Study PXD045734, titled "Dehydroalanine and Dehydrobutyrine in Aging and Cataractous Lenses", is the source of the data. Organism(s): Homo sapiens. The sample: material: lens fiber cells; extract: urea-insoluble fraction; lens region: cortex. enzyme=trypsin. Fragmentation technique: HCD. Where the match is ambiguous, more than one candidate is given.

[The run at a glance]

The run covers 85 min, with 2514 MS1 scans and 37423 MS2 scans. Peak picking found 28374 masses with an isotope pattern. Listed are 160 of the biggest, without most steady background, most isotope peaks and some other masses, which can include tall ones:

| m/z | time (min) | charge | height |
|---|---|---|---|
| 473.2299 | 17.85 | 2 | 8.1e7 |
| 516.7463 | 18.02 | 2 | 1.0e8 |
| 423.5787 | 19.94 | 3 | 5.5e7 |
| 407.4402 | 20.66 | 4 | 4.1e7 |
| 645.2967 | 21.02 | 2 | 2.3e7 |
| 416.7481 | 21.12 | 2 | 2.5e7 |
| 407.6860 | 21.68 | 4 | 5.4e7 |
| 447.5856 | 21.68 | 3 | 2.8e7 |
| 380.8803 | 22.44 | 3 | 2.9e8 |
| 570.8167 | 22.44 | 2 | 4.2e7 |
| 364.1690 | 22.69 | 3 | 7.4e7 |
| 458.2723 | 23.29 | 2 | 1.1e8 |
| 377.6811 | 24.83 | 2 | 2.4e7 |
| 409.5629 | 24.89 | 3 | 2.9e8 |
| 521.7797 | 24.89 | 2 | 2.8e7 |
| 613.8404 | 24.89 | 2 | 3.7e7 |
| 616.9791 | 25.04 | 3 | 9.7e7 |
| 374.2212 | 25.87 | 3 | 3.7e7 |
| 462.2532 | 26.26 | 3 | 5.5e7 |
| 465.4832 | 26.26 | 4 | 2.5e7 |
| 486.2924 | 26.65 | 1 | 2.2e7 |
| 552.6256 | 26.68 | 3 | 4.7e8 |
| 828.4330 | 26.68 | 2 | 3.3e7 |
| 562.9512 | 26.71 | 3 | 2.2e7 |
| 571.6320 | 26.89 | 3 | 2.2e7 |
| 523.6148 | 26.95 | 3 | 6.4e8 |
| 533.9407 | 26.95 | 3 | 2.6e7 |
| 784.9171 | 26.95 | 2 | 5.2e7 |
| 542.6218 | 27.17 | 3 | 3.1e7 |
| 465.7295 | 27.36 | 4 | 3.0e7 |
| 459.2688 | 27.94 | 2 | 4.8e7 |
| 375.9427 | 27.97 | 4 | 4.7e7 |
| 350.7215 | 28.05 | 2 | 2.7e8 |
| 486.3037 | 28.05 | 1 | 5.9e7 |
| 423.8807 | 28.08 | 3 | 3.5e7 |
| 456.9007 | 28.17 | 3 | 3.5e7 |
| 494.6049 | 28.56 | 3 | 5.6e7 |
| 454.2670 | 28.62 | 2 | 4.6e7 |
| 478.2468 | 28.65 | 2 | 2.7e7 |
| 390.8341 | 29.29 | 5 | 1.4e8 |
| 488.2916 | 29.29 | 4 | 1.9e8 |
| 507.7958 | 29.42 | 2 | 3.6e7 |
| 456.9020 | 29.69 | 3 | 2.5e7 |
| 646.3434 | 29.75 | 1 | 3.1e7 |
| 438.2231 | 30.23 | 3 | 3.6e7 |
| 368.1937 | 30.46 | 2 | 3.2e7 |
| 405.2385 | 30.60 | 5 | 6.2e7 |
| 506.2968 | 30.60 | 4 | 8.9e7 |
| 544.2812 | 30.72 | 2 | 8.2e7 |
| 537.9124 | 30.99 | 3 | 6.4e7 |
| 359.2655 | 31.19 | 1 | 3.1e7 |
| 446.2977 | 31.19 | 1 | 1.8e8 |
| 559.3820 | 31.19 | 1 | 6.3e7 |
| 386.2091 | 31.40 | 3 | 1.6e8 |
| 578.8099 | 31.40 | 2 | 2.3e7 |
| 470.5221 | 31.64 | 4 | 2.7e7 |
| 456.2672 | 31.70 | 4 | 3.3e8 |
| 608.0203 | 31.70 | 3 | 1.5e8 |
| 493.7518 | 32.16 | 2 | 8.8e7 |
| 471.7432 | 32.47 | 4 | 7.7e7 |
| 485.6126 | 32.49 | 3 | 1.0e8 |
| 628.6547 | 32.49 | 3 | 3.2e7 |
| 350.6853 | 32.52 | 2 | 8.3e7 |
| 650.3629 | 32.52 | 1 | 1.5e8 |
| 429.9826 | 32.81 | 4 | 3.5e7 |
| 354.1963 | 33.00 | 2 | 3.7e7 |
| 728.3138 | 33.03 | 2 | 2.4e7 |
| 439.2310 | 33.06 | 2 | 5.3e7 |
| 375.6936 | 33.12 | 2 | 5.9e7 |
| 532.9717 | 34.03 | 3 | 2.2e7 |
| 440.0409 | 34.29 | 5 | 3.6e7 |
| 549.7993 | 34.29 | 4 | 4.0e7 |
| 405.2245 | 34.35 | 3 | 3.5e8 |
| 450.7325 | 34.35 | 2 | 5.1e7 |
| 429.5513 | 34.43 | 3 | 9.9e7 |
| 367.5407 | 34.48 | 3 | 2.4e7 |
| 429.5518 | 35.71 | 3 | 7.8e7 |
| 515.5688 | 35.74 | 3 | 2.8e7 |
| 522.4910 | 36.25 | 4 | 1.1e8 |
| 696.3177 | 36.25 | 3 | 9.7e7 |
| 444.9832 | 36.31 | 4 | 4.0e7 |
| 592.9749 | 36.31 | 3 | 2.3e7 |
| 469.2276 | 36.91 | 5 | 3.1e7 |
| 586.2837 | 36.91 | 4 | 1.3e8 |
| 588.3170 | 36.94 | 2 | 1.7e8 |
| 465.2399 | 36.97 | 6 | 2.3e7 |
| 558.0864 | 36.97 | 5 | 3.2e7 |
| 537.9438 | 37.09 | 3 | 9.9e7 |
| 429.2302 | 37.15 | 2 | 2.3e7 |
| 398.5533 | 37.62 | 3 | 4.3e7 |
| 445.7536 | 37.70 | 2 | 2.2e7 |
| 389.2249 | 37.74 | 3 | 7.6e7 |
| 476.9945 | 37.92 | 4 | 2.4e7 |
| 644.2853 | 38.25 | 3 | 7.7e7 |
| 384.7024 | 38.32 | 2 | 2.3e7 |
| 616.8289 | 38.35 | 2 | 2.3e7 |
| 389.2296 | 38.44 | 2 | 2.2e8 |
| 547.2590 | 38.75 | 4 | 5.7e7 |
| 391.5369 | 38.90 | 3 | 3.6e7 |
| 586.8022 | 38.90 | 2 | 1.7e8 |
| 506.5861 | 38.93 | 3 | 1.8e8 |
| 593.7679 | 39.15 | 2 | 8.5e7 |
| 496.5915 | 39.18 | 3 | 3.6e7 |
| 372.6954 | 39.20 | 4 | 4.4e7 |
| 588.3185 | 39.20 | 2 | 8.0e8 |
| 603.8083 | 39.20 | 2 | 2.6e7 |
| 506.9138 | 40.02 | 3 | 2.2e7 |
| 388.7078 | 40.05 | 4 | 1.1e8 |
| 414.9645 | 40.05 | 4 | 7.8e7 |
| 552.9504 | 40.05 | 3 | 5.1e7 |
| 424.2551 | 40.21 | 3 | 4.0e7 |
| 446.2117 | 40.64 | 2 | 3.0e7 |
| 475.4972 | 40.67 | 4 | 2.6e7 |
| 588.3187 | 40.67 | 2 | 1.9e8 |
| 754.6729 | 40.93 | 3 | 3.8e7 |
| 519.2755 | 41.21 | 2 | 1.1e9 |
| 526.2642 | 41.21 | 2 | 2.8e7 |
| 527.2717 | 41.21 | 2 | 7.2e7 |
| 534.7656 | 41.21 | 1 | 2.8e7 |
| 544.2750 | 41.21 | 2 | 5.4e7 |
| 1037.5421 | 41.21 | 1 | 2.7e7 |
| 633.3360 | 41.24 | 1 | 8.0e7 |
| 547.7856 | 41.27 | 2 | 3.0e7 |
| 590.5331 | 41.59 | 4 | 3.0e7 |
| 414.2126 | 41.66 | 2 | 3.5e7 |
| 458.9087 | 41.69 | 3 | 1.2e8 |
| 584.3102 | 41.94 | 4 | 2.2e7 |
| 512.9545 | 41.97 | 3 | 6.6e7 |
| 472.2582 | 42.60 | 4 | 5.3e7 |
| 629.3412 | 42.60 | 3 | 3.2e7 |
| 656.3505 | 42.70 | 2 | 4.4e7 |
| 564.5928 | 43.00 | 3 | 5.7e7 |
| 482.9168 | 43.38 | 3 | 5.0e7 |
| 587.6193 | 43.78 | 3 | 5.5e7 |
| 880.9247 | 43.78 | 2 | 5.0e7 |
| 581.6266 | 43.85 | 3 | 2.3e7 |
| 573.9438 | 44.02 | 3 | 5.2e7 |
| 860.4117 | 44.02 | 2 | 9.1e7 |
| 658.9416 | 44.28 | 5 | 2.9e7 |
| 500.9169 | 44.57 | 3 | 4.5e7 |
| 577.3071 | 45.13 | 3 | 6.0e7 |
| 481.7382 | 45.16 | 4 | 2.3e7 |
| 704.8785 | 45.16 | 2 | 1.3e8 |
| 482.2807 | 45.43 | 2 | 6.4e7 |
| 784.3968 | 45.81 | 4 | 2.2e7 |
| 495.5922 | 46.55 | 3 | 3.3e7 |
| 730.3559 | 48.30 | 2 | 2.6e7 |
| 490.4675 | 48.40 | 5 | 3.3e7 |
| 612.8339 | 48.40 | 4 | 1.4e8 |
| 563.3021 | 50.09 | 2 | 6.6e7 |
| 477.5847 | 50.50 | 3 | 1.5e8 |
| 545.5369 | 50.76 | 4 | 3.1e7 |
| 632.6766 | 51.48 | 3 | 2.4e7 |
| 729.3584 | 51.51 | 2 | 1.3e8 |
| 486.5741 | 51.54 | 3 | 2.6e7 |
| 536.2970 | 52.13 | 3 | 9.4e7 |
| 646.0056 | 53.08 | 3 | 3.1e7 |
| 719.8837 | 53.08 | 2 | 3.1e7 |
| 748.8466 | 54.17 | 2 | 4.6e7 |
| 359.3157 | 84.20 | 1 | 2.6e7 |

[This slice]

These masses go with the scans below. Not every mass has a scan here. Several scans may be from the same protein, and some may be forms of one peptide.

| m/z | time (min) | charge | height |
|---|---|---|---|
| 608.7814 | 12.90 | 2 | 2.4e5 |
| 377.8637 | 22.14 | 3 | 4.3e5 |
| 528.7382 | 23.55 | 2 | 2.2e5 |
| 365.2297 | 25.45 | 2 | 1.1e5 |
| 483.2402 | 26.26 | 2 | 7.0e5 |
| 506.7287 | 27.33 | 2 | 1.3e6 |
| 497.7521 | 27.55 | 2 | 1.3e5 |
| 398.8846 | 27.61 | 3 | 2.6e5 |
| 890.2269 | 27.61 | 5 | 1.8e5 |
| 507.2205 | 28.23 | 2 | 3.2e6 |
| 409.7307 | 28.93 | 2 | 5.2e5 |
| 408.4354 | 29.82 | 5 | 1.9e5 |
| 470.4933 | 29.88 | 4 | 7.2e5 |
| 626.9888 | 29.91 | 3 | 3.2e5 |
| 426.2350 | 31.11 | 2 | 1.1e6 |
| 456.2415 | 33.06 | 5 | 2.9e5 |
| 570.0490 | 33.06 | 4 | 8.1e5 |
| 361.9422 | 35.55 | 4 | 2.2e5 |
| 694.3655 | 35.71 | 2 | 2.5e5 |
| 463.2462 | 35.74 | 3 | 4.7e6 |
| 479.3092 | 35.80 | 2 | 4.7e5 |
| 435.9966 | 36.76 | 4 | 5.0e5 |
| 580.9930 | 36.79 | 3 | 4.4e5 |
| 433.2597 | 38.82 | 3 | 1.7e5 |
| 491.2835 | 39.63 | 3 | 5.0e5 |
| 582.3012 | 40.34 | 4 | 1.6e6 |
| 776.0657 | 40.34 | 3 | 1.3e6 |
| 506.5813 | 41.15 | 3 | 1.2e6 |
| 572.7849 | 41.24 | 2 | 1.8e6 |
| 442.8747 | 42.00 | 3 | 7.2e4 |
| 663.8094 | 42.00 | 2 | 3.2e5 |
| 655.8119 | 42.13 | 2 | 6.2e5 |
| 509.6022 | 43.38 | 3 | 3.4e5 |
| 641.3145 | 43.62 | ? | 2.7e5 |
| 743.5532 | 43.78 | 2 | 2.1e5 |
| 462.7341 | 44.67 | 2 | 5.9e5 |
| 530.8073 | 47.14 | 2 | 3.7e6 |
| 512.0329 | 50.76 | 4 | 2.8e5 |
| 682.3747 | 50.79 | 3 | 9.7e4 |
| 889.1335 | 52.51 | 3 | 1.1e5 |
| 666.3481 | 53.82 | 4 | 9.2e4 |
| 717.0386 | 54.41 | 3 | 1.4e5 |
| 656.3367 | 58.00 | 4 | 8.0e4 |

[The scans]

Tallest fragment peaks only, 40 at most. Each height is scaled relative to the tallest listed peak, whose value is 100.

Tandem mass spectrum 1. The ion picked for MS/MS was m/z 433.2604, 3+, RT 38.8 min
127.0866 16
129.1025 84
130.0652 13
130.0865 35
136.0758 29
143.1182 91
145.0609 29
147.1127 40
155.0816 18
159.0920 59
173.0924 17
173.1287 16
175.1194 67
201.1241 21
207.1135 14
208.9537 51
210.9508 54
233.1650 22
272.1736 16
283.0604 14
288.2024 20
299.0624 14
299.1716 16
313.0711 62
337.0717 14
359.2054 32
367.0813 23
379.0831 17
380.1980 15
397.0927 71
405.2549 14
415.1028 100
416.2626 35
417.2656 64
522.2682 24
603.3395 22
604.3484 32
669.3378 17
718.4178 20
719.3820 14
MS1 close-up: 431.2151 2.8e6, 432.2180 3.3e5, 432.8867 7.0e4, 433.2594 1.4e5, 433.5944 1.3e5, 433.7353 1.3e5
Sequences that fit:
1. LFDIH(cam)KQVLK, 0.20
2. LFDIHK(cam)QVLK, 0.15
3. something unlisted, 0.65
These differ only in where the modification sits.
Source protein: Glutathione synthetase (GSS, P48637), if the peptide is right
Annotation for the first candidate:
- y1-H2O, 129.10
- y1, 147.11
- y1-NH3, 130.09
- a2, 233.17
- y6^2+, 405.25

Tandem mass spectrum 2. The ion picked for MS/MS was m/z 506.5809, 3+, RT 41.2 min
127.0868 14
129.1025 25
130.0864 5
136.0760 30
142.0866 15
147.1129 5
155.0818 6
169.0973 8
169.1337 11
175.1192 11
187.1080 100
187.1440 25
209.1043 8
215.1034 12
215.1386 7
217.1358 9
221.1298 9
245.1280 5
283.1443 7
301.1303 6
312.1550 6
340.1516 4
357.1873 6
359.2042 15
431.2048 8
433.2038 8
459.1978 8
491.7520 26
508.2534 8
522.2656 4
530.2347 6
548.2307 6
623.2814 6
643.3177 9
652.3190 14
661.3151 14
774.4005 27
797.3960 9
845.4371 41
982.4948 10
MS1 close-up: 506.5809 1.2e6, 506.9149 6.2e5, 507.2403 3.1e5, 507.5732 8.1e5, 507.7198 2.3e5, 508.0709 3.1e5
Sequences that fit:
1. DVASYHALLDREE, 0.99
Source protein: Phakinin (BFSP2, Q13515)
Annotation:
- a2, 187.11
- y7, 845.44
- imm. Y, 136.08
- y6, 774.40
- y8^2+, 491.75
- y5, 661.32
- y11^2+, 652.32
- b2, 215.10
- y8, 982.49
- y11-H2O^2+, 643.32
- int ASYH, 459.20
- int HA, 209.10
- y3, 433.20
- int YH, 301.13
- y4, 548.23

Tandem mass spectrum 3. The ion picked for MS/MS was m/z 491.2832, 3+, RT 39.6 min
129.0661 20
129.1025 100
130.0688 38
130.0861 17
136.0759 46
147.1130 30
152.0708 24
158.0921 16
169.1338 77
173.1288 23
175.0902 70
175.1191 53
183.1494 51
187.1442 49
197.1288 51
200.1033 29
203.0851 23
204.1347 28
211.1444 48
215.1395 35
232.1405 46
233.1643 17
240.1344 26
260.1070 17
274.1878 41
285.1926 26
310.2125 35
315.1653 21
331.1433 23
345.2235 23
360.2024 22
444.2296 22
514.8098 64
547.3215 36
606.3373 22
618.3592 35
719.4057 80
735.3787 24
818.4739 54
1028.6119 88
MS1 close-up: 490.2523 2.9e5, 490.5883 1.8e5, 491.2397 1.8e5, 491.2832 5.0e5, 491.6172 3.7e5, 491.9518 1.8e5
Sequences that fit:
1. MAGAIPLVTAGSQKK, 0.99
Source protein: Quinone oxidoreductase PIG3 (TP53I3, Q53FA7)
Annotation:
- y1-H2O, 129.10
- y10, 1028.61
- y7, 719.41
- a2, 175.09
- y10^2+, 514.81
- y8, 818.47
- y5, 547.32
- int PLV, 310.21
- y6, 618.36
- y1, 147.11
- int AGA, 200.10
- b2, 203.09
- b4, 331.14
- y7^2+, 360.20
- b5, 444.23
- b3, 260.11
- y1-NH3, 130.09

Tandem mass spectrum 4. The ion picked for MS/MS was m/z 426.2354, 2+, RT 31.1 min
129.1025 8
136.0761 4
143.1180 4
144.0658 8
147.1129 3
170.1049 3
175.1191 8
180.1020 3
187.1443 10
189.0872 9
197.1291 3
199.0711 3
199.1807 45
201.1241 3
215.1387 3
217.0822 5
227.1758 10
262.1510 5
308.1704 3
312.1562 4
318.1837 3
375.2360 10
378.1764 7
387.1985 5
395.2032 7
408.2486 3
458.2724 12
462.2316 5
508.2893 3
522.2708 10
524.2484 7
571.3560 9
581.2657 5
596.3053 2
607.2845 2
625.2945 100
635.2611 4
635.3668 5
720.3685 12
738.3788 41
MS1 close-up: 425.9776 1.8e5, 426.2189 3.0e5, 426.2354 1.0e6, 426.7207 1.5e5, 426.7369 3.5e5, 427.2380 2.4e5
Sequences that fit:
1. ILTERGY, 0.98
Source protein: Actin, cytoplasmic 2 (ACTG1, P63261) (or a close relative)
Annotation:
- y5, 625.29
- a2, 199.18
- y6, 738.38
- y6-H2O, 720.37
- b2, 227.18
- int LT-CO, 187.14
- y4, 524.25
- y3, 395.20
- y3-NH3, 378.18
- int TER, 387.20
- imm. Y, 136.08
- int LT-H2O, 197.13
- int LT, 215.14
- y5-H2O, 607.28

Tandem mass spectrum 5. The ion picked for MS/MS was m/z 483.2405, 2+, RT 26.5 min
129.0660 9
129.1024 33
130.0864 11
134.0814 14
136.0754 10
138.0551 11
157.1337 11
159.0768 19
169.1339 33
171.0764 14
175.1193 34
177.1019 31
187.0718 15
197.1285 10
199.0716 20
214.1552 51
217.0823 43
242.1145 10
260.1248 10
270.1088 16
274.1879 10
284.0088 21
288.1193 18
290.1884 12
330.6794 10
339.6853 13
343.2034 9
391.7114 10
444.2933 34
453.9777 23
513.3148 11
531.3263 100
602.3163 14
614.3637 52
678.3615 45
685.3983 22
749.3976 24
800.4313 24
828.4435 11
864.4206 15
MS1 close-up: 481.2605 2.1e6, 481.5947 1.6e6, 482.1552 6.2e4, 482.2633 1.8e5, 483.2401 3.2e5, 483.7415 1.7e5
Sequences that fit:
1. TN(deam)AM(ox)SGLVR, 0.99
Source protein: Phakinin (BFSP2, Q13515)
Annotation:
- y5, 531.33
- y6-CH4SO, 614.36
- y6, 678.36
- b2, 217.08
- y4, 444.29
- y1, 175.12
- y8-CH4SO, 800.43
- y7, 749.40
- y7-CH4SO, 685.40
- b2-H2O, 199.07
- int N(deam)A-CO, 159.08
- b3, 288.12
- b3-H2O, 270.11
- int N(deam)A, 187.07
- y8, 864.42
- y6^2+, 339.69
- y5-H2O, 513.31
- y2, 274.19
- y6-H2O^2+, 330.68
- a3, 260.12

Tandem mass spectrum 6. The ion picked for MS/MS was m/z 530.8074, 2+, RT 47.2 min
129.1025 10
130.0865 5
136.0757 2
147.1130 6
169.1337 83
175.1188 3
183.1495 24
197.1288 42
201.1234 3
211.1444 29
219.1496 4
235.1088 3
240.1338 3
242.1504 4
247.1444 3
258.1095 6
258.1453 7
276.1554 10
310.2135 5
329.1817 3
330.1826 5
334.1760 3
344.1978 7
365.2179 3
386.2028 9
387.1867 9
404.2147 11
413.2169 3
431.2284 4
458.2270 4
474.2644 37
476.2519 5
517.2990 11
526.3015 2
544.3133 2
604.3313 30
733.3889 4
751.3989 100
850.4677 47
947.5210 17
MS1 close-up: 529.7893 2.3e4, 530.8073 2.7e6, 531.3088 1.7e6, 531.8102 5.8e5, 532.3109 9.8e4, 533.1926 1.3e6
Sequences that fit:
1. LPVFSLQEK, 0.99
Source protein: Lactase-like protein (LCTL, Q6UWM7)
Annotation:
- y6, 751.40
- int PV-CO, 169.13
- y7, 850.47
- int PV, 197.13
- y8^2+, 474.26
- y5, 604.33
- b2, 211.14
- a2, 183.15
- y8, 947.52
- y3, 404.21
- y4, 517.30
- y1-H2O, 129.10
- y2, 276.16
- y3-NH3, 387.19
- y3-H2O, 386.20
- y2-H2O, 258.15
- int PVF, 344.20
- y1, 147.11
- int QE, 258.11
- b3, 310.21
- int FSLQ, 476.25
- y1-NH3, 130.09
- int PVFS, 431.23
- int LQ, 242.15
- int VF-CO, 219.15
- y6-H2O, 733.39
- int SLQE, 458.23
- int VF, 247.14
- int SLQ, 329.18
- int SL, 201.12
- int VFS, 334.18
- int FS, 235.11
- b5-H2O, 526.30
- b5, 544.31

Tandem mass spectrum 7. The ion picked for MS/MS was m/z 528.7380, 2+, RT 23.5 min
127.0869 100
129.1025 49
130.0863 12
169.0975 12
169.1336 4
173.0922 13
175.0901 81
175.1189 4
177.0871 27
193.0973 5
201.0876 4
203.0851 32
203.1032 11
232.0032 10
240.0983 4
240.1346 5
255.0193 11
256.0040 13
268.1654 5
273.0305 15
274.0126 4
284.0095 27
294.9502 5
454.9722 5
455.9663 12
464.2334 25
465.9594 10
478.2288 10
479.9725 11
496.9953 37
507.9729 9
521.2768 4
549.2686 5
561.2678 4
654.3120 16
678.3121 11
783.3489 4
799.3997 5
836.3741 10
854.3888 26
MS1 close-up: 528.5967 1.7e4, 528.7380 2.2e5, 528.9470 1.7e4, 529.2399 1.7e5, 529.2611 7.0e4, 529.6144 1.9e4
Sequences that fit:
1. AMAEKGYETG, 0.80
2. something unlisted, 0.20
Source protein: Lactase-like protein (LCTL, Q6UWM7), if the peptide is right
Annotation:
- a2, 175.09
- b2, 203.09
- y2, 177.09
- y8, 854.39
- y6, 654.31
- int EKGY, 478.23
- y8-H2O, 836.37
- y7, 783.35

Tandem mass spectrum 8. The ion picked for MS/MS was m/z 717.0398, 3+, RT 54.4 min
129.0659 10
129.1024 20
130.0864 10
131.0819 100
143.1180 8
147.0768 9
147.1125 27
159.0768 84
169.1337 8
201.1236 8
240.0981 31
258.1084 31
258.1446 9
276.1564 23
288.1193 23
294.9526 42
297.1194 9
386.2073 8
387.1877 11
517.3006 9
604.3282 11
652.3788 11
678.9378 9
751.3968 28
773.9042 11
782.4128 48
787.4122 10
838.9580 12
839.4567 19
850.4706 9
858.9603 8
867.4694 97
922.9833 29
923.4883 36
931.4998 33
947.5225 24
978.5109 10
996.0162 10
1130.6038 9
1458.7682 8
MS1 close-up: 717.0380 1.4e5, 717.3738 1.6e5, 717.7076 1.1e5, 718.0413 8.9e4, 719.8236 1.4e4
Compared with scan 6, the neutral mass is about 1088.50 Da heavier. The peaks in common include scan 6's y1, y2, y4, y5, y6, y7 and y8.
Sequences that fit:
1. SAEQGLEMSRLPVFSLQEK, 0.99
Source protein: Lactase-like protein (LCTL, Q6UWM7)
Annotation:
- a2, 131.08
- y15^2+, 867.47
- b2, 159.08
- y13^2+, 782.41
- y16-NH3^2+ M+1, 923.49
- y16^2+, 931.50
- int EQ-H2O, 240.10
- int EQ, 258.11
- y16-NH3^2+, 922.98
- y6, 751.40
- y1, 147.11
- y8, 947.52
- y2, 276.16
- b3, 288.12
- y1-H2O, 129.10
- y14^2+ M+1, 839.46
- y14^2+, 838.96
- y3-NH3, 387.19
- y13-NH3^2+, 773.90
- y5, 604.33
- y11^2+, 652.38
- y1-NH3, 130.09
- y17^2+, 996.02
- y7, 850.47
- y4, 517.30
- y2-H2O, 258.14
- y15-NH3^2+, 858.96
- y3-H2O, 386.21
- int SL, 201.12

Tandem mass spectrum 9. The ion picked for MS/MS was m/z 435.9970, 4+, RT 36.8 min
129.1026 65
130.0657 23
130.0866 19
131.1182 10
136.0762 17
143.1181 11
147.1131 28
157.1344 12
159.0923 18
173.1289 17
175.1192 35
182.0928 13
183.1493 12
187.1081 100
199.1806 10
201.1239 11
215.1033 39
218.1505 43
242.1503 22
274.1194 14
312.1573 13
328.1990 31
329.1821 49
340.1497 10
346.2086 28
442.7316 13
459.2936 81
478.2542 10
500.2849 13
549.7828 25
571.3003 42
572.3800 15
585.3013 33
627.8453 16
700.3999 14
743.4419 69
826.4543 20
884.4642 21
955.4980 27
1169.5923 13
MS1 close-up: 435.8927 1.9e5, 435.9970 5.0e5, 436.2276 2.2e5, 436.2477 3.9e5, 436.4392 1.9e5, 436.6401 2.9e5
Sequences that fit:
1. DVEKNRVEAGALLQAK, 0.90
Source protein: Phakinin (BFSP2, Q13515)
Annotation:
- a2, 187.11
- y4, 459.29
- y1-H2O, 129.10
- y3-NH3, 329.18
- y2, 218.15
- b2, 215.10
- b11^2+, 585.30
- y3-H2O, 328.20
- y3, 346.21
- y1, 147.11
- b10^2+, 549.78
- int LQ, 242.15
- y1-NH3, 130.09
- y5, 572.38
- b11, 1169.59
- y2-NH3, 201.12

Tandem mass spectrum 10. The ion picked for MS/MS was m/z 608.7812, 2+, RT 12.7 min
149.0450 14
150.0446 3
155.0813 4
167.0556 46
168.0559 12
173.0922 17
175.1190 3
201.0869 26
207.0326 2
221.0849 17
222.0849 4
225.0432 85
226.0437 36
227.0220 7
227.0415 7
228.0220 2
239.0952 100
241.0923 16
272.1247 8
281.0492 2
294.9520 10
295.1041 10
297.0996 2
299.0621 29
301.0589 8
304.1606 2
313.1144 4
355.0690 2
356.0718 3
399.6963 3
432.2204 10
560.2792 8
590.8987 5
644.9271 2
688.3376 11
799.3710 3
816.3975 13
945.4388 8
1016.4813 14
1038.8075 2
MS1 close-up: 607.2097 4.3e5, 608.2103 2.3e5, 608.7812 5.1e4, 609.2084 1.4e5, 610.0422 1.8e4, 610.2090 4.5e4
Sequences that fit:
1. AEAEQQQQER, 0.99
Source protein: Phakinin (BFSP2, Q13515)
Annotation:
- b2, 201.09
- a2, 173.09
- y8, 1016.48
- y6, 816.40
- y5, 688.34
- y3, 432.22
- y7, 945.44
- y4, 560.28
- b3, 272.12
- y6-NH3, 799.37
- y1, 175.12
- y6-H2O^2+, 399.70
- y2, 304.16

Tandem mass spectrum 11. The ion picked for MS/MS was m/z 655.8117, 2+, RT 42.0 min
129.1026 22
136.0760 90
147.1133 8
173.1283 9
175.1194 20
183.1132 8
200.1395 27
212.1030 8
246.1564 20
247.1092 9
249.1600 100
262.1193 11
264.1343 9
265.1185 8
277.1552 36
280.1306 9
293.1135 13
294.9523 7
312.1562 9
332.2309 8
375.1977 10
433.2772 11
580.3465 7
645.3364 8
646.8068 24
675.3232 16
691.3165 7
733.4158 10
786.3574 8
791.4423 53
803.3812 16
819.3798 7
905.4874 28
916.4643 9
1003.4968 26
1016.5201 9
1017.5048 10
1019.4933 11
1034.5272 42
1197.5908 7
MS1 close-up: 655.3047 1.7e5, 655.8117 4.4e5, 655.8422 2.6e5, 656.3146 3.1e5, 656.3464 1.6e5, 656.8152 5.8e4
Sequences that fit: no reliable match

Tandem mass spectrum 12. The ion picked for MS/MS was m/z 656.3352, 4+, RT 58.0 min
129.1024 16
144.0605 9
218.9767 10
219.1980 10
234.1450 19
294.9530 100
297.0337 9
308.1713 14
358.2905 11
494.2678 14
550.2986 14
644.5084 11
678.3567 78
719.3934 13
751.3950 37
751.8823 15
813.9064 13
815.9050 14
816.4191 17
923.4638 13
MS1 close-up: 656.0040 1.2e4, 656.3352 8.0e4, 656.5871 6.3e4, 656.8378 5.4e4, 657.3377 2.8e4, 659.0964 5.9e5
Sequences that fit:
1. VHALEQVSQELETQ(deam)LRM(ox)HLESK, 0.60
2. VHALEQVSQELETQ(deam)LRMH(ox)LESK, 0.15
3. something unlisted, 0.25
These differ only in where the modification sits.
Source protein: Phakinin (BFSP2, Q13515), if the peptide is right
Annotation for the first candidate:
- b6, 678.36
- y12^2+, 751.40
- y2, 234.15
- y1-H2O, 129.10
- b5, 550.30
- y13^2+, 815.91
- b3, 308.17
- y15^2+, 923.46
- y12-CH4SO^2+, 719.39

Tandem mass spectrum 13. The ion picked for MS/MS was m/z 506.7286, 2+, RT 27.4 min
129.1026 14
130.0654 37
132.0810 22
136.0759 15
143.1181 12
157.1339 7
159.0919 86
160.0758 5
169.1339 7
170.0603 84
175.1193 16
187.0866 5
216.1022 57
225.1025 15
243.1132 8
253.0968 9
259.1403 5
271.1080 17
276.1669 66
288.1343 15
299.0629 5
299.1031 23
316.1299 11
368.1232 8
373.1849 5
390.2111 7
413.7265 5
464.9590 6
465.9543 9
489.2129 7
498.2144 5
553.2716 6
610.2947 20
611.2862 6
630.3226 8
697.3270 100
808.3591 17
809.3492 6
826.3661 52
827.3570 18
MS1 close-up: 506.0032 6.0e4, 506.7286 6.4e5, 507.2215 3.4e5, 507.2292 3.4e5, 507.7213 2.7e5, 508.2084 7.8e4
Sequences that fit:
1. WESGYNTR, 0.99
Source protein: Lysozyme C (LYZ, P61626)
Annotation:
- y6, 697.33
- imm. W, 159.09
- y2, 276.17
- y7, 826.37
- y5, 610.29
- y7-H2O, 808.36
- y1, 175.12
- imm. Y, 136.08
- a2, 288.13
- b2, 316.13
- y3, 390.21
- y7-NH3, 809.35
- y4, 553.27
- y3-NH3, 373.18
- parent-NH3^2+, 498.21
- y2-NH3, 259.14

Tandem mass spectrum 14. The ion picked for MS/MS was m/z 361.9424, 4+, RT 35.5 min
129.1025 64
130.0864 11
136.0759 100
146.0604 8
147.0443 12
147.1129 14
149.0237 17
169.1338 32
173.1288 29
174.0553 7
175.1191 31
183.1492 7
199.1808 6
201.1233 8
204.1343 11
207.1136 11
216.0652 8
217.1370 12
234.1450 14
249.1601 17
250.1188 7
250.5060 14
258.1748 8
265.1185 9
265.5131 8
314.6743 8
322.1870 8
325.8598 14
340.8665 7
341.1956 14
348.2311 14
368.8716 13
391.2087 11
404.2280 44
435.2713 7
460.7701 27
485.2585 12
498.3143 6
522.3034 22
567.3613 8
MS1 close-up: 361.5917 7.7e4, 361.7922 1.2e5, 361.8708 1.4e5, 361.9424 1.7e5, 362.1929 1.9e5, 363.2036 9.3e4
Sequences that fit:
1. NYEEDVKLLH(cam)K, 0.75
2. something unlisted, 0.25
Source protein: Phakinin (BFSP2, Q13515), if the peptide is right
Annotation:
- imm. Y, 136.08
- y1-H2O, 129.10
- y2, 341.20
- y1, 147.11
- y5^2+, 348.23
- y1-NH3, 130.09
- y4, 567.36
- y6^3+, 265.51
- a2, 250.12

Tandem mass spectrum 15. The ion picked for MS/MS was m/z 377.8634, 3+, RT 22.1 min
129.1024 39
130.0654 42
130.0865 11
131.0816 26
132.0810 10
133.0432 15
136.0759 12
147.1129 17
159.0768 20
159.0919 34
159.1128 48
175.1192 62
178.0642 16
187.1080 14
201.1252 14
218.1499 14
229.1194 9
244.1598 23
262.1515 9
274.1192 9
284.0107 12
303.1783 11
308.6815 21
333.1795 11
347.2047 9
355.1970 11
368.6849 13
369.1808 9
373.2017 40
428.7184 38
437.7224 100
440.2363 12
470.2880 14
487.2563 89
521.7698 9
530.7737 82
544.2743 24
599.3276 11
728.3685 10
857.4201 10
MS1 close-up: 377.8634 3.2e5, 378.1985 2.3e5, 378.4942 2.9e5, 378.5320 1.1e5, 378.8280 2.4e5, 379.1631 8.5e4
Sequences that fit:
1. ASVEEEGVRR, 0.99
Source protein: Cystatin-C (CST3, P01034)
Annotation:
- y7^2+, 437.72
- y8^2+, 487.26
- y9^2+, 530.77
- y1, 175.12
- int SV-CO, 159.11
- y6^2+, 373.20
- y7-H2O^2+, 428.72
- a2, 131.08
- y4^2+, 244.16
- y5^2+, 308.68
- b2, 159.08
- int SV, 187.11
- y4-NH3, 470.29
- int VE-CO, 201.13
- y5-NH3, 599.33
- y7-NH3, 857.42
- y6-NH3, 728.37
- int VE, 229.12
- y9-H2O^2+, 521.77
- b4-H2O, 369.18

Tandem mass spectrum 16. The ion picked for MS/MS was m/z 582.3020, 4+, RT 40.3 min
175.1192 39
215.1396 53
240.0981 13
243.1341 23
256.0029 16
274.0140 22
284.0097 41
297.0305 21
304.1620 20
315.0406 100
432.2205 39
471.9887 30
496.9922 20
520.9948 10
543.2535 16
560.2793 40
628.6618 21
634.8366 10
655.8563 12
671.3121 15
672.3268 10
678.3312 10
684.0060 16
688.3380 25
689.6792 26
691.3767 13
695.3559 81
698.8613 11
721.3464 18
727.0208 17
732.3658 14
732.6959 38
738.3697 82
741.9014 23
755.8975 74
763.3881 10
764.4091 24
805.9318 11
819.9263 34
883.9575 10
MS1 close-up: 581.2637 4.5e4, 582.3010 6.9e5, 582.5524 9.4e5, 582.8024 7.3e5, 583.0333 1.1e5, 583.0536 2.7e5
Relative to scan 10, this peptide measures about 1109.63 Da heavier. Recurring here: scan 10's y1, y2, y3, y4 and y5.
Sequences that fit:
1. LEAELREIRAEAEQQQQER, 0.99
Source protein: Phakinin (BFSP2, Q13515)
Annotation:
- y18^3+, 738.37
- y17^3+, 695.36
- b13^2+, 755.90
- a2, 215.14
- y4, 560.28
- y3, 432.22
- y1, 175.12
- b14^2+, 819.93
- y5, 688.34
- b2, 243.13
- y15^3+, 628.66
- y2, 304.16
- y4-NH3, 543.25
- y5-NH3, 671.31
- b12^2+, 691.38
- b11^2+, 655.86
- b15^2+, 883.96

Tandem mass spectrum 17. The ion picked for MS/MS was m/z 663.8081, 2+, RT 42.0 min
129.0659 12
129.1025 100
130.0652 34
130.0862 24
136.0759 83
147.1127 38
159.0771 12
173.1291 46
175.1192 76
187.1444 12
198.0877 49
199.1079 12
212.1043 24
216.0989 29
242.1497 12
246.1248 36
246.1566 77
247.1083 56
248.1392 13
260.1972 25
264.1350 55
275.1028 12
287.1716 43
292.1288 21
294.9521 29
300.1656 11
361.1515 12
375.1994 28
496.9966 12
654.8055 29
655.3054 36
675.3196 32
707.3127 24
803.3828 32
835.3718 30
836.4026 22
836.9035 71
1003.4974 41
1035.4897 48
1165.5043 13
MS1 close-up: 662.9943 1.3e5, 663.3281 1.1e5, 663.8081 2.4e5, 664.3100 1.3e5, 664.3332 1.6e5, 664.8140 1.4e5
Sequences that fit:
1. QYSLQNW(diox)EAR, 0.85
2. something unlisted, 0.15
Source protein: Glutathione synthetase (GSS, P48637)
Annotation:
- imm. Y, 136.08
- y2, 246.16
- y1, 175.12
- a2, 264.14
- y8, 1035.49
- parent-H2O^2+ M+1, 655.31
- y6, 835.37
- parent-H2O^2+, 654.81
- y3, 375.20
- y5, 707.31
- b2, 292.13
- b3-H2O, 361.15
- b2-NH3, 275.10

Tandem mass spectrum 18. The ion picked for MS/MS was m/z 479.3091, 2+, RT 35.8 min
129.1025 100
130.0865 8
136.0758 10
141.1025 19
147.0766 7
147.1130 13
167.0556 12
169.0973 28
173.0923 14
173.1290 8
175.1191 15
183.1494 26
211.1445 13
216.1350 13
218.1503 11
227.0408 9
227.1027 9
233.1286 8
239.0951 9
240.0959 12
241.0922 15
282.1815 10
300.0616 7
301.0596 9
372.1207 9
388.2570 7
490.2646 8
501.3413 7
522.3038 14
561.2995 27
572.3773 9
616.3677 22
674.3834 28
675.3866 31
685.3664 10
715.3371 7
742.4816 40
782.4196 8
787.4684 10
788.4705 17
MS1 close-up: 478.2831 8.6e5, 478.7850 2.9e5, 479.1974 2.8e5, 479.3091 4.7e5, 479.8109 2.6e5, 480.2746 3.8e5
Sequences that fit:
1. SKGLALGIAK, 0.99
Source protein: Glutathione synthetase (GSS, P48637)
Annotation:
- y1-H2O, 129.10
- y8, 742.48
- y1, 147.11
- b2, 216.14
- y2, 218.15
- y6, 572.38
- y1-NH3, 130.09
- y5, 501.34
- y4, 388.26

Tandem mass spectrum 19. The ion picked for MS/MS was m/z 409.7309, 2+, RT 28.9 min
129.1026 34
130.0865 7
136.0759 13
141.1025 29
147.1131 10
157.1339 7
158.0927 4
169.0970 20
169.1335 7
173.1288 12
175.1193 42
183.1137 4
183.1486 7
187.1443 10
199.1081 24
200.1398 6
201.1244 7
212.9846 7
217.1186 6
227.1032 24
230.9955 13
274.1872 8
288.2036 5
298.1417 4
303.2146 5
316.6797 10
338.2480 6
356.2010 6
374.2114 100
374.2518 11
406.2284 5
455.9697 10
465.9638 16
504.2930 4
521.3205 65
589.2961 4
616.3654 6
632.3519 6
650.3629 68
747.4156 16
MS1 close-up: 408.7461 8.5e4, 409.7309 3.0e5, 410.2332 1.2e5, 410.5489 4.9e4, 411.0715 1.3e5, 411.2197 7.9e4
Sequences that fit:
1. APEFAKR, 0.99
Source protein: Peroxiredoxin-6 (PRDX6, P30041)
Annotation:
- y6^2+, 374.21
- y5, 650.36
- y4, 521.32
- y1, 175.12
- a2, 141.10
- int PE, 227.10
- int PE-CO, 199.11
- b2, 169.10
- y6, 747.42
- y3, 374.25
- y5-H2O^2+, 316.68
- y5-H2O, 632.35
- int AK, 200.14
- y2, 303.21
- b3, 298.14
- y4-NH3, 504.29
- y1-NH3, 158.09

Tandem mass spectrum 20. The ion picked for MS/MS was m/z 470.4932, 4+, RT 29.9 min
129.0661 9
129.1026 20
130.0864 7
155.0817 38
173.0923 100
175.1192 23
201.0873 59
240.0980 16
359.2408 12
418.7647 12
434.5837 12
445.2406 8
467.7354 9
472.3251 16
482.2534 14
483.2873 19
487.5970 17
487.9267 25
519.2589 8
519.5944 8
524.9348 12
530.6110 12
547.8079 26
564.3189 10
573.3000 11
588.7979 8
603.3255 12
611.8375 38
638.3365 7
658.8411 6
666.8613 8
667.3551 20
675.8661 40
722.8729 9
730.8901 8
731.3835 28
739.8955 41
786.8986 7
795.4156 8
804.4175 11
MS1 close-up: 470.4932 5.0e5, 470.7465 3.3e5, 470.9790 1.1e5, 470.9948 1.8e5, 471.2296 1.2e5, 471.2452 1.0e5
Sequences that fit:
1. AEAEQQQQ(deam)ERAHLLAR, 0.95
Source protein: Phakinin (BFSP2, Q13515)
Annotation:
- a2, 173.09
- b2, 201.09
- y12^2+, 739.90
- y11^2+, 675.87
- y10^2+, 611.84
- y12-NH3^2+, 731.38
- y9^2+, 547.81
- y1, 175.12
- y11-NH3^2+, 667.36
- y8^2+, 483.29
- y4, 472.33
- y7^2+, 418.76
- y10-NH3^2+, 603.33
- y3, 359.24
- y13^2+, 804.42
- y13-H2O^2+, 795.42
- y12-H2O^2+, 730.89
- y11-H2O^2+, 666.86

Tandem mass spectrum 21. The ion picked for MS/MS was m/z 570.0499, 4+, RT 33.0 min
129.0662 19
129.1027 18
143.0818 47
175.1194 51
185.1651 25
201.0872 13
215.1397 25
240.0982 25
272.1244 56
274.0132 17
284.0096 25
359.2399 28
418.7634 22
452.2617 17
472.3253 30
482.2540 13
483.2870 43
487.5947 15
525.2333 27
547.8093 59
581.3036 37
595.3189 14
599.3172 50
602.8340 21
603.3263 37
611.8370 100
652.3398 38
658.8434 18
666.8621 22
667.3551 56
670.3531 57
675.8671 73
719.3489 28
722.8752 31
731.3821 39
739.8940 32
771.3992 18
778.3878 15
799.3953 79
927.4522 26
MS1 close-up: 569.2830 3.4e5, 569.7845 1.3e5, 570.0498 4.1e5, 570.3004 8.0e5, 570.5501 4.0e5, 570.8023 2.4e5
Relative to scan 20, this peptide measures about 398.23 Da heavier. The peaks in common include scan 20's y3, y4, y7^2+, y8^2+, y9^2+, y10^2+, y11^2+ and y12^2+. Shifted by that mass: that scan's b2 to 599.32 (b5 here).
Sequences that fit:
1. EIRAEAEQQQQ(deam)ERAHLLAR, 0.95
Source protein: Phakinin (BFSP2, Q13515)
Annotation:
- y10^2+, 611.84
- b7, 799.40
- y11^2+, 675.87
- y9^2+, 547.81
- b6, 670.35
- y11-NH3^2+, 667.36
- int AEA, 272.12
- y1, 175.12
- b5, 599.32
- y8^2+, 483.29
- y12-NH3^2+, 731.38
- b6-H2O, 652.34
- y10-NH3^2+, 603.33
- b5-H2O, 581.30
- y12^2+, 739.89
- y4, 472.33
- y3, 359.24
- b8, 927.45
- a2, 215.14
- y11-H2O^2+, 666.86
- y7^2+, 418.76
- y10-H2O^2+, 602.83
- a7, 771.40
- b4-H2O, 452.26
- int AE, 201.09

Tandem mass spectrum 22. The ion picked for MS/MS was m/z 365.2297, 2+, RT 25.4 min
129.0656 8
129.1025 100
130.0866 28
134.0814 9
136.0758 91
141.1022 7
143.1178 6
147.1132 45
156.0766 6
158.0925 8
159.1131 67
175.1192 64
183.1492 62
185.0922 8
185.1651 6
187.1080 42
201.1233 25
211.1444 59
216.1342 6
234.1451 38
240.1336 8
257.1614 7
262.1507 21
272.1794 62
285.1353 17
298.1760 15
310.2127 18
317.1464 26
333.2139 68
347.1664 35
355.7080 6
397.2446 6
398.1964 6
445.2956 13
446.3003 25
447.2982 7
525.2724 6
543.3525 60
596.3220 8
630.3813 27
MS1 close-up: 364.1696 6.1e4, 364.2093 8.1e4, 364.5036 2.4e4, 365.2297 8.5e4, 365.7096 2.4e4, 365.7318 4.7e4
Sequences that fit:
1. VSPIVSK, 0.99
Source protein: Kinesin-like protein KIF1A (KIF1A, Q12756)
Annotation:
- y1-H2O, 129.10
- y3, 333.21
- a2, 159.11
- y5^2+, 272.18
- int PI-CO, 183.15
- y5, 543.35
- int PI, 211.14
- y1, 147.11
- b2, 187.11
- y2, 234.15
- y1-NH3, 130.09
- y6, 630.38
- y4, 446.30
- int PIV, 310.21
- int SPI, 298.18
- int SP, 185.09
- y2-H2O, 216.13
- b4, 397.24

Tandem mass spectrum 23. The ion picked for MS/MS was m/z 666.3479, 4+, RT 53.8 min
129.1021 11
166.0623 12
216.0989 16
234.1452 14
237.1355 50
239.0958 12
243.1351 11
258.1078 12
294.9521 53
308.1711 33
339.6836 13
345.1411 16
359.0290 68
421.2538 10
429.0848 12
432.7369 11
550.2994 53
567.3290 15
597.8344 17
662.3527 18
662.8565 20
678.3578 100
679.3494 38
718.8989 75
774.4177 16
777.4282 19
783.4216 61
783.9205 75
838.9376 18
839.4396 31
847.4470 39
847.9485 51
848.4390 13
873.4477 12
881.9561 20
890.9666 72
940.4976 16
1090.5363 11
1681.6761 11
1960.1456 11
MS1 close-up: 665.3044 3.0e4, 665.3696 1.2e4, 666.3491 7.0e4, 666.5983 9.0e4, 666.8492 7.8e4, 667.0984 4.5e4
Sequences that fit:
1. VHALEQVSQELETQLRMH(cam)LESK, 0.15
2. VHALEQVSQELE(cam)TQLRMHLESK, 0.10
3. VHALEQVSQE(cam)LETQLRMHLESK, 0.05
4. VHALEQVSQELETQLRMHLE(cam)SK, 0.05
5. something unlisted, 0.65
These differ only in where the modification sits.
Source protein: Phakinin (BFSP2, Q13515), if the peptide is right
Annotation for the first candidate:
- b6, 678.36
- y14-H2O^2+, 890.97
- b5, 550.30
- b2, 237.14
- b8-NH3, 847.45
- b3, 308.17
- b21^3+, 839.44
- b7, 777.43
- y16^3+, 662.35
- int SQE, 345.14
- y2, 234.15
- b6^2+, 339.68
- y1-H2O, 129.10
- b8^2+, 432.74
- b4, 421.25

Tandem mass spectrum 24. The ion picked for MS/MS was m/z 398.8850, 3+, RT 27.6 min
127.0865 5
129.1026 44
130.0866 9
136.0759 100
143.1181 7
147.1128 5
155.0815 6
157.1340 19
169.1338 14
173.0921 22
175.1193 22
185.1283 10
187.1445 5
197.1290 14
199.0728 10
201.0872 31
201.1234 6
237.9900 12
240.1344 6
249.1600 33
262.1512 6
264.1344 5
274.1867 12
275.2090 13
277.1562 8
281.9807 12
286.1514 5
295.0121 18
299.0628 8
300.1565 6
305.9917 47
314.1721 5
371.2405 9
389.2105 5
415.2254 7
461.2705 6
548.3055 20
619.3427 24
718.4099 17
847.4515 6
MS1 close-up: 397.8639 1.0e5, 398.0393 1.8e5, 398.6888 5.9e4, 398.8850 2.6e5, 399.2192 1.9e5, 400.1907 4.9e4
Sequences that fit:
1. YLAEVASGEKK, 0.99
Source protein: 14-3-3 protein eta (YWHAH, Q04917)
Annotation:
- imm. Y, 136.08
- y1-H2O, 129.10
- a2, 249.16
- int AE, 201.09
- y6, 619.34
- int AE-CO, 173.09
- y5, 548.31
- int LA-CO, 157.13
- y7, 718.41
- y2, 275.21
- int LA, 185.13
- y1-NH3, 130.09
- b2, 277.16
- y8-H2O^2+, 415.23
- int AEV, 300.16
- y4, 461.27
- y8, 847.45
- y1, 147.11
- int LAE, 314.17

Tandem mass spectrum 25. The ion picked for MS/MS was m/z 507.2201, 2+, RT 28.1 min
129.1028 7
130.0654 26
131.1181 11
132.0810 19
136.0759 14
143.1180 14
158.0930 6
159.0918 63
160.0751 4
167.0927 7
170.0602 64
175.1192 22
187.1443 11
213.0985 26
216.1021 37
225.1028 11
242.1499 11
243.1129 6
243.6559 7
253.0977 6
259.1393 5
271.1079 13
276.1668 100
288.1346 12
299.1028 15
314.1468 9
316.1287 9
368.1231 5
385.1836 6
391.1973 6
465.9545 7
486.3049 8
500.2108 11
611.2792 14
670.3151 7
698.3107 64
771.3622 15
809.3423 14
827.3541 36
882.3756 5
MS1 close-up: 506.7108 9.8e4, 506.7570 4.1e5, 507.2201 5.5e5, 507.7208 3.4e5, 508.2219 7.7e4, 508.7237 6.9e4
Against scan 13, the neutral mass is about 0.98 Da heavier. Shared peaks include that scan's b2, y1 and y2. Moved by the same mass: scan 13's y3 to 391.20, y5 to 611.28, y6 to 698.31, y7 to 827.35.
Sequences that fit:
1. WESGYN(deam)TR, 0.99
Source protein: Lysozyme C (LYZ, P61626)
Annotation:
- y2, 276.17
- y6, 698.31
- imm. W, 159.09
- y7, 827.35
- y1, 175.12
- y7-H2O, 809.34
- y5, 611.28
- imm. Y, 136.08
- a2, 288.13
- b2, 316.13
- y1-NH3, 158.09
- y3, 391.20
- y2-NH3, 259.14

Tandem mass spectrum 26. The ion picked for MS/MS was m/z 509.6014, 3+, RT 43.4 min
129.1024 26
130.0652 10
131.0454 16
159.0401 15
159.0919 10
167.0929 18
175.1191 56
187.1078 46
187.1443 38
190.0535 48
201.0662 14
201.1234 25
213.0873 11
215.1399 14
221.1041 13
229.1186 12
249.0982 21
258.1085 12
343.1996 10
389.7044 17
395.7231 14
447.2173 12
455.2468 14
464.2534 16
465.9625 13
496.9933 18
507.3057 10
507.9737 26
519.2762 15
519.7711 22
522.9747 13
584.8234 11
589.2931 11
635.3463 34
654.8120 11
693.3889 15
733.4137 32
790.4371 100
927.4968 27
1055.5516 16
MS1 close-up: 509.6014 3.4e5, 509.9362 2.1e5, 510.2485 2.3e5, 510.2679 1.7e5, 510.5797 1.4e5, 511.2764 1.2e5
Sequences that fit: none found

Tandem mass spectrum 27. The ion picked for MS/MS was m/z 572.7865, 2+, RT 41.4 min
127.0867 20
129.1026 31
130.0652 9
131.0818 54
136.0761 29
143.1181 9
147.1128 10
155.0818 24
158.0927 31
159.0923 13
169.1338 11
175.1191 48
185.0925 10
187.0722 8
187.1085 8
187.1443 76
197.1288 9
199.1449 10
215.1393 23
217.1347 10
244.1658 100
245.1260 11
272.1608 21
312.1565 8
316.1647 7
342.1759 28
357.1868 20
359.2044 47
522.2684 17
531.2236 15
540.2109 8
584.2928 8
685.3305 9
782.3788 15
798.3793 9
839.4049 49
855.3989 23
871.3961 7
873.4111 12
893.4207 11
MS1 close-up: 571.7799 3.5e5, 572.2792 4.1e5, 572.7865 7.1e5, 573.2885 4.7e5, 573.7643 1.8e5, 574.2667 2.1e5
Sequences that fit: unidentified

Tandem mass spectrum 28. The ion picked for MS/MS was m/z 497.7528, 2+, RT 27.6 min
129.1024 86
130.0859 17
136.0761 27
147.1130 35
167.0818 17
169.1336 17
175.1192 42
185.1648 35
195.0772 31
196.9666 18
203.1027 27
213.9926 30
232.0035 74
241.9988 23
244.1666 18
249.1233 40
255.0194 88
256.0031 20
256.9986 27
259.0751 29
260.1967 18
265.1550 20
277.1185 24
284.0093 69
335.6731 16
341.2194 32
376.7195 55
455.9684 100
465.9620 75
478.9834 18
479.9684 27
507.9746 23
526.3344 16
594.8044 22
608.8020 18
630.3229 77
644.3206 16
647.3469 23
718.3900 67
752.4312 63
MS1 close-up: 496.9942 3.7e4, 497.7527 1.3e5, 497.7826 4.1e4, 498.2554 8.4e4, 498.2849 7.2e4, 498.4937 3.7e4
Sequences that fit:
1. FEANTTVGR, 0.55
2. QM(ox)VETELK picked at isotope +1, 0.15
3. something unlisted, 0.30
The evidence is split between these peptides.
Source protein: Peroxiredoxin-6 (PRDX6, P30041), if the peptide is right
Annotation for the first candidate:
- y6-NH3, 630.32
- y7, 718.39
- y1, 175.12
- a2, 249.12
- b2, 277.12
- y6, 647.35

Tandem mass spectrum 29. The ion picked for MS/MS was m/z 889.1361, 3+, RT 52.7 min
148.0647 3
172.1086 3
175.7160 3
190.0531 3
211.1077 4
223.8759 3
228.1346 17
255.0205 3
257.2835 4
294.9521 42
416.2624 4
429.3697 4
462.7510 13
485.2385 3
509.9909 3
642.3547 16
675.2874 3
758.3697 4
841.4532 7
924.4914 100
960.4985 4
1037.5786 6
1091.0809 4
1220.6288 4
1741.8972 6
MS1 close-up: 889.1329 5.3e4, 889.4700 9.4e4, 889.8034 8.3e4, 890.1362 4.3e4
Sequences that fit:
1. VQQELSRPGMLEM(ox)LLPGQPEAVAR, 0.50
2. VQQELSRPGM(ox)LEMLLPGQPEAVAR, 0.35
These differ only in where the modification sits.
Source protein: Glutathione synthetase (GSS, P48637)
Annotation for the first candidate:
- y9, 924.49
- b2, 228.13
- y6, 642.35
- y9^2+, 462.75
- b7, 841.45
- b15, 1741.90
- y10, 1037.58
- b13^2+, 758.37
- y4, 416.26
- y20^2+, 1091.08
- b2-NH3, 211.11
- b4, 485.24
- int PGMLEM(ox), 675.29

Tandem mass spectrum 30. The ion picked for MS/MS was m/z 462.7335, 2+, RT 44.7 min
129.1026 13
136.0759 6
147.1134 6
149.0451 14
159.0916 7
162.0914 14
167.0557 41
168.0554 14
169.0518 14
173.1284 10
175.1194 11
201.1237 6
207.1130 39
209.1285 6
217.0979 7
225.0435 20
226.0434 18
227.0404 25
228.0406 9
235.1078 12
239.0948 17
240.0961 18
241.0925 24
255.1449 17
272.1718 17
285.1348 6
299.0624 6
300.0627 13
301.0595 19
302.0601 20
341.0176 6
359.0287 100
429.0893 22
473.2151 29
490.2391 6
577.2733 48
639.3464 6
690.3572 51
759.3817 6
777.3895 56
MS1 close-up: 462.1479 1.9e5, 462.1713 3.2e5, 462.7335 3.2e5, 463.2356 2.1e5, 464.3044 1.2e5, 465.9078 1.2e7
Sequences that fit:
1. FSLSW(diox)PR, 0.90
Source protein: Lactase-like protein (LCTL, Q6UWM7) (or a close relative)
Annotation:
- y6, 777.39
- y5, 690.36
- y4, 577.27
- a2, 207.11
- y3-NH3, 473.22
- y2-NH3, 255.14
- y2, 272.17
- b2, 235.11
- y1, 175.12
- imm. W, 159.09
- b2-H2O, 217.10
- y6-H2O, 759.38
- y3, 490.24

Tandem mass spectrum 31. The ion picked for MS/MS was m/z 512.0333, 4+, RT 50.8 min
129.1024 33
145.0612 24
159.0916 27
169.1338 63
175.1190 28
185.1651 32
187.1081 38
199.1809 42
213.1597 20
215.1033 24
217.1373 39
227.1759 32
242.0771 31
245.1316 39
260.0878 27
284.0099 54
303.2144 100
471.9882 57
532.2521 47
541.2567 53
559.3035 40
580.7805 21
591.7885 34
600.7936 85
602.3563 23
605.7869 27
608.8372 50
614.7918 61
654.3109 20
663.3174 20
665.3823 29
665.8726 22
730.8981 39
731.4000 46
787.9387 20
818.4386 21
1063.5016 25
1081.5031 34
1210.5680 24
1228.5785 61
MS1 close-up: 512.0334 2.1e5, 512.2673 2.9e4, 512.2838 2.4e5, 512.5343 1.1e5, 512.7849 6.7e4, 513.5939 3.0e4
Sequences that fit:
1. GSDVIIMLVGNKTDLADKR, 0.99
Source protein: Ras-related protein Rab-6A (RAB6A, P20340) (or a close relative)
Annotation:
- y2, 303.21
- y11^2+, 608.84
- y13^2+ M+1, 731.40
- y10^2+, 559.30
- y13^2+, 730.90
- b3-H2O, 242.08
- y12^2+, 665.38
- y1, 175.12
- b3, 260.09
- b2, 145.06
- y7, 818.44

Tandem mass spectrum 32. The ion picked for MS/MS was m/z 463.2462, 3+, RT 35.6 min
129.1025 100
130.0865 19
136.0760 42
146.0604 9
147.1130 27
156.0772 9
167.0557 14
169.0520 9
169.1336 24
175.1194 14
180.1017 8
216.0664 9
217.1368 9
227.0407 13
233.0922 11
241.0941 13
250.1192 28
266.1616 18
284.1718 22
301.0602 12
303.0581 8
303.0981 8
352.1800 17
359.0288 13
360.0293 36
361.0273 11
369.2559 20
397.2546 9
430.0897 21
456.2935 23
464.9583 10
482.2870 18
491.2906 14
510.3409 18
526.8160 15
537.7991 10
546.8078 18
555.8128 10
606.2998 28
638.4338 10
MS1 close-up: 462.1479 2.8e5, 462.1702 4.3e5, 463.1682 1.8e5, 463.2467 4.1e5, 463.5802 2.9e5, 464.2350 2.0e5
Sequences that fit:
1. NYEEDVKLLHK, 0.99
Source protein: Phakinin (BFSP2, Q13515)
Annotation:
- y1-H2O, 129.10
- imm. Y, 136.08
- a2, 250.12
- y1, 147.11
- y2, 284.17
- y6^2+, 369.26
- y1-NH3, 130.09
- y9-H2O^2+, 546.81
- y4, 510.34
- y8-H2O^2+, 482.29
- y2-H2O, 266.16
- y8^2+, 491.29
- y9^2+, 555.81
- y5, 638.43
- y3, 397.25

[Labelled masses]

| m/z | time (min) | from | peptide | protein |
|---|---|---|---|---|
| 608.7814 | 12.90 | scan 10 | AEAEQQQQER | BFSP2 |
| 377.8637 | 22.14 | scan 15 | ASVEEEGVRR | CST3 |
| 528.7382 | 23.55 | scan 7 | AMAEKGYETG (uncertain) | LCTL, if the peptide is right |
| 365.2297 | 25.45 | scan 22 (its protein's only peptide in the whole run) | VSPIVSK | KIF1A (rests on one peptide) |
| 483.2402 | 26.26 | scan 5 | TN(deam)AM(ox)SGLVR | BFSP2 |
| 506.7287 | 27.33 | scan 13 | WESGYNTR | LYZ |
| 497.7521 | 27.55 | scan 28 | FEANTTVGR (uncertain) | PRDX6, if the peptide is right |
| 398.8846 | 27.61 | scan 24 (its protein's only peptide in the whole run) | YLAEVASGEKK | YWHAH (rests on one peptide) |
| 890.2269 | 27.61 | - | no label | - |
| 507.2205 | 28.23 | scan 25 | WESGYN(deam)TR | LYZ |
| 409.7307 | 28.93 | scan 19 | APEFAKR | PRDX6 |
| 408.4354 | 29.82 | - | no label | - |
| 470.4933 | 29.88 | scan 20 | AEAEQQQQ(deam)ERAHLLAR | BFSP2 |
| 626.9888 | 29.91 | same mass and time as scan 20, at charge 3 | AEAEQQQQ(deam)ERAHLLAR | BFSP2 |
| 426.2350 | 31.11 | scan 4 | ILTERGY | ACTG1 (or a close relative) |
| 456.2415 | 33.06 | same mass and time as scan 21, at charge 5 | EIRAEAEQQQQ(deam)ERAHLLAR | BFSP2 |
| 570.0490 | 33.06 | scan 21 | EIRAEAEQQQQ(deam)ERAHLLAR | BFSP2 |
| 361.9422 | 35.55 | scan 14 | NYEEDVKLLH(cam)K (uncertain) | BFSP2, if the peptide is right |
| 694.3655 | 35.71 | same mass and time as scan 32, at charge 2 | NYEEDVKLLHK | BFSP2 |
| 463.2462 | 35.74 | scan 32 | NYEEDVKLLHK | BFSP2 |
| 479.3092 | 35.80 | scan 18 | SKGLALGIAK | GSS |
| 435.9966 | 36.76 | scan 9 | DVEKNRVEAGALLQAK | BFSP2 |
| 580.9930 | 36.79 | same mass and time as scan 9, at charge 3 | DVEKNRVEAGALLQAK | BFSP2 |
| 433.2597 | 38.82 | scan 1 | LFDIH(cam)KQVLK (only a guess) | GSS, if the peptide is right |
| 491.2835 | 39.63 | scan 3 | MAGAIPLVTAGSQKK | TP53I3 |
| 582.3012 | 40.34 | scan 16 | LEAELREIRAEAEQQQQER | BFSP2 |
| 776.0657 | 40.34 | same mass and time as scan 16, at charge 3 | LEAELREIRAEAEQQQQER | BFSP2 |
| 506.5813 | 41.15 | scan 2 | DVASYHALLDREE | BFSP2 |
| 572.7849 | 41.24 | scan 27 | no label | - |
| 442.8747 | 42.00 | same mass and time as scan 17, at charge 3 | QYSLQNW(diox)EAR | GSS |
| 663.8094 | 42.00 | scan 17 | QYSLQNW(diox)EAR | GSS |
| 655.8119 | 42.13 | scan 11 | no label | - |
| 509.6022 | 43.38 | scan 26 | no label | - |
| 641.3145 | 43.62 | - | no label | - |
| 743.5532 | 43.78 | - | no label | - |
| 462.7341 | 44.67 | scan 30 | FSLSW(diox)PR | LCTL (or a close relative) |
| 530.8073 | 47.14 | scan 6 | LPVFSLQEK | LCTL |
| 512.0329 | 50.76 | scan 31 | GSDVIIMLVGNKTDLADKR | RAB6A (or a close relative) |
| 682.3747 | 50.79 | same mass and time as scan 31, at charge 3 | GSDVIIMLVGNKTDLADKR | RAB6A (or a close relative) |
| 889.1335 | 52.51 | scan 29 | VQQELSRPGMLEM(ox)LLPGQPEAVAR (site uncertain) | GSS |
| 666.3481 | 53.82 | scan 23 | VHALEQVSQELETQLRMH(cam)LESK (only a guess) | BFSP2, if the peptide is right |
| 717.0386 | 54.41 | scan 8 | SAEQGLEMSRLPVFSLQEK | LCTL |
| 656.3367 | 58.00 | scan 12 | VHALEQVSQELETQ(deam)LRM(ox)HLESK (uncertain) | BFSP2, if the peptide is right |

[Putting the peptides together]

- Scans 2, 5, 9, 10, 16, 20, 21 and 32: 8 peptides of Phakinin (BFSP2, Q13515). These scans cover residues 44-52, 240-250, 282-297, 370-394 and 401-413 of its 415 residues. Scans 12, 14 and 23 may belong here too.
- Scans 6, 8 and 30: 3 peptides of Lactase-like protein (LCTL, Q6UWM7). These scans cover residues 110-116 and 311-329 of its 567 residues. 1 of the peptides could also come from a close relative. Scan 7 may belong here too.
- Scans 17, 18 and 29: 3 peptides of Glutathione synthetase (GSS, P48637). These scans cover residues 185-194, 274-283 and 307-330 of its 474 residues. Scan 1 may belong here too.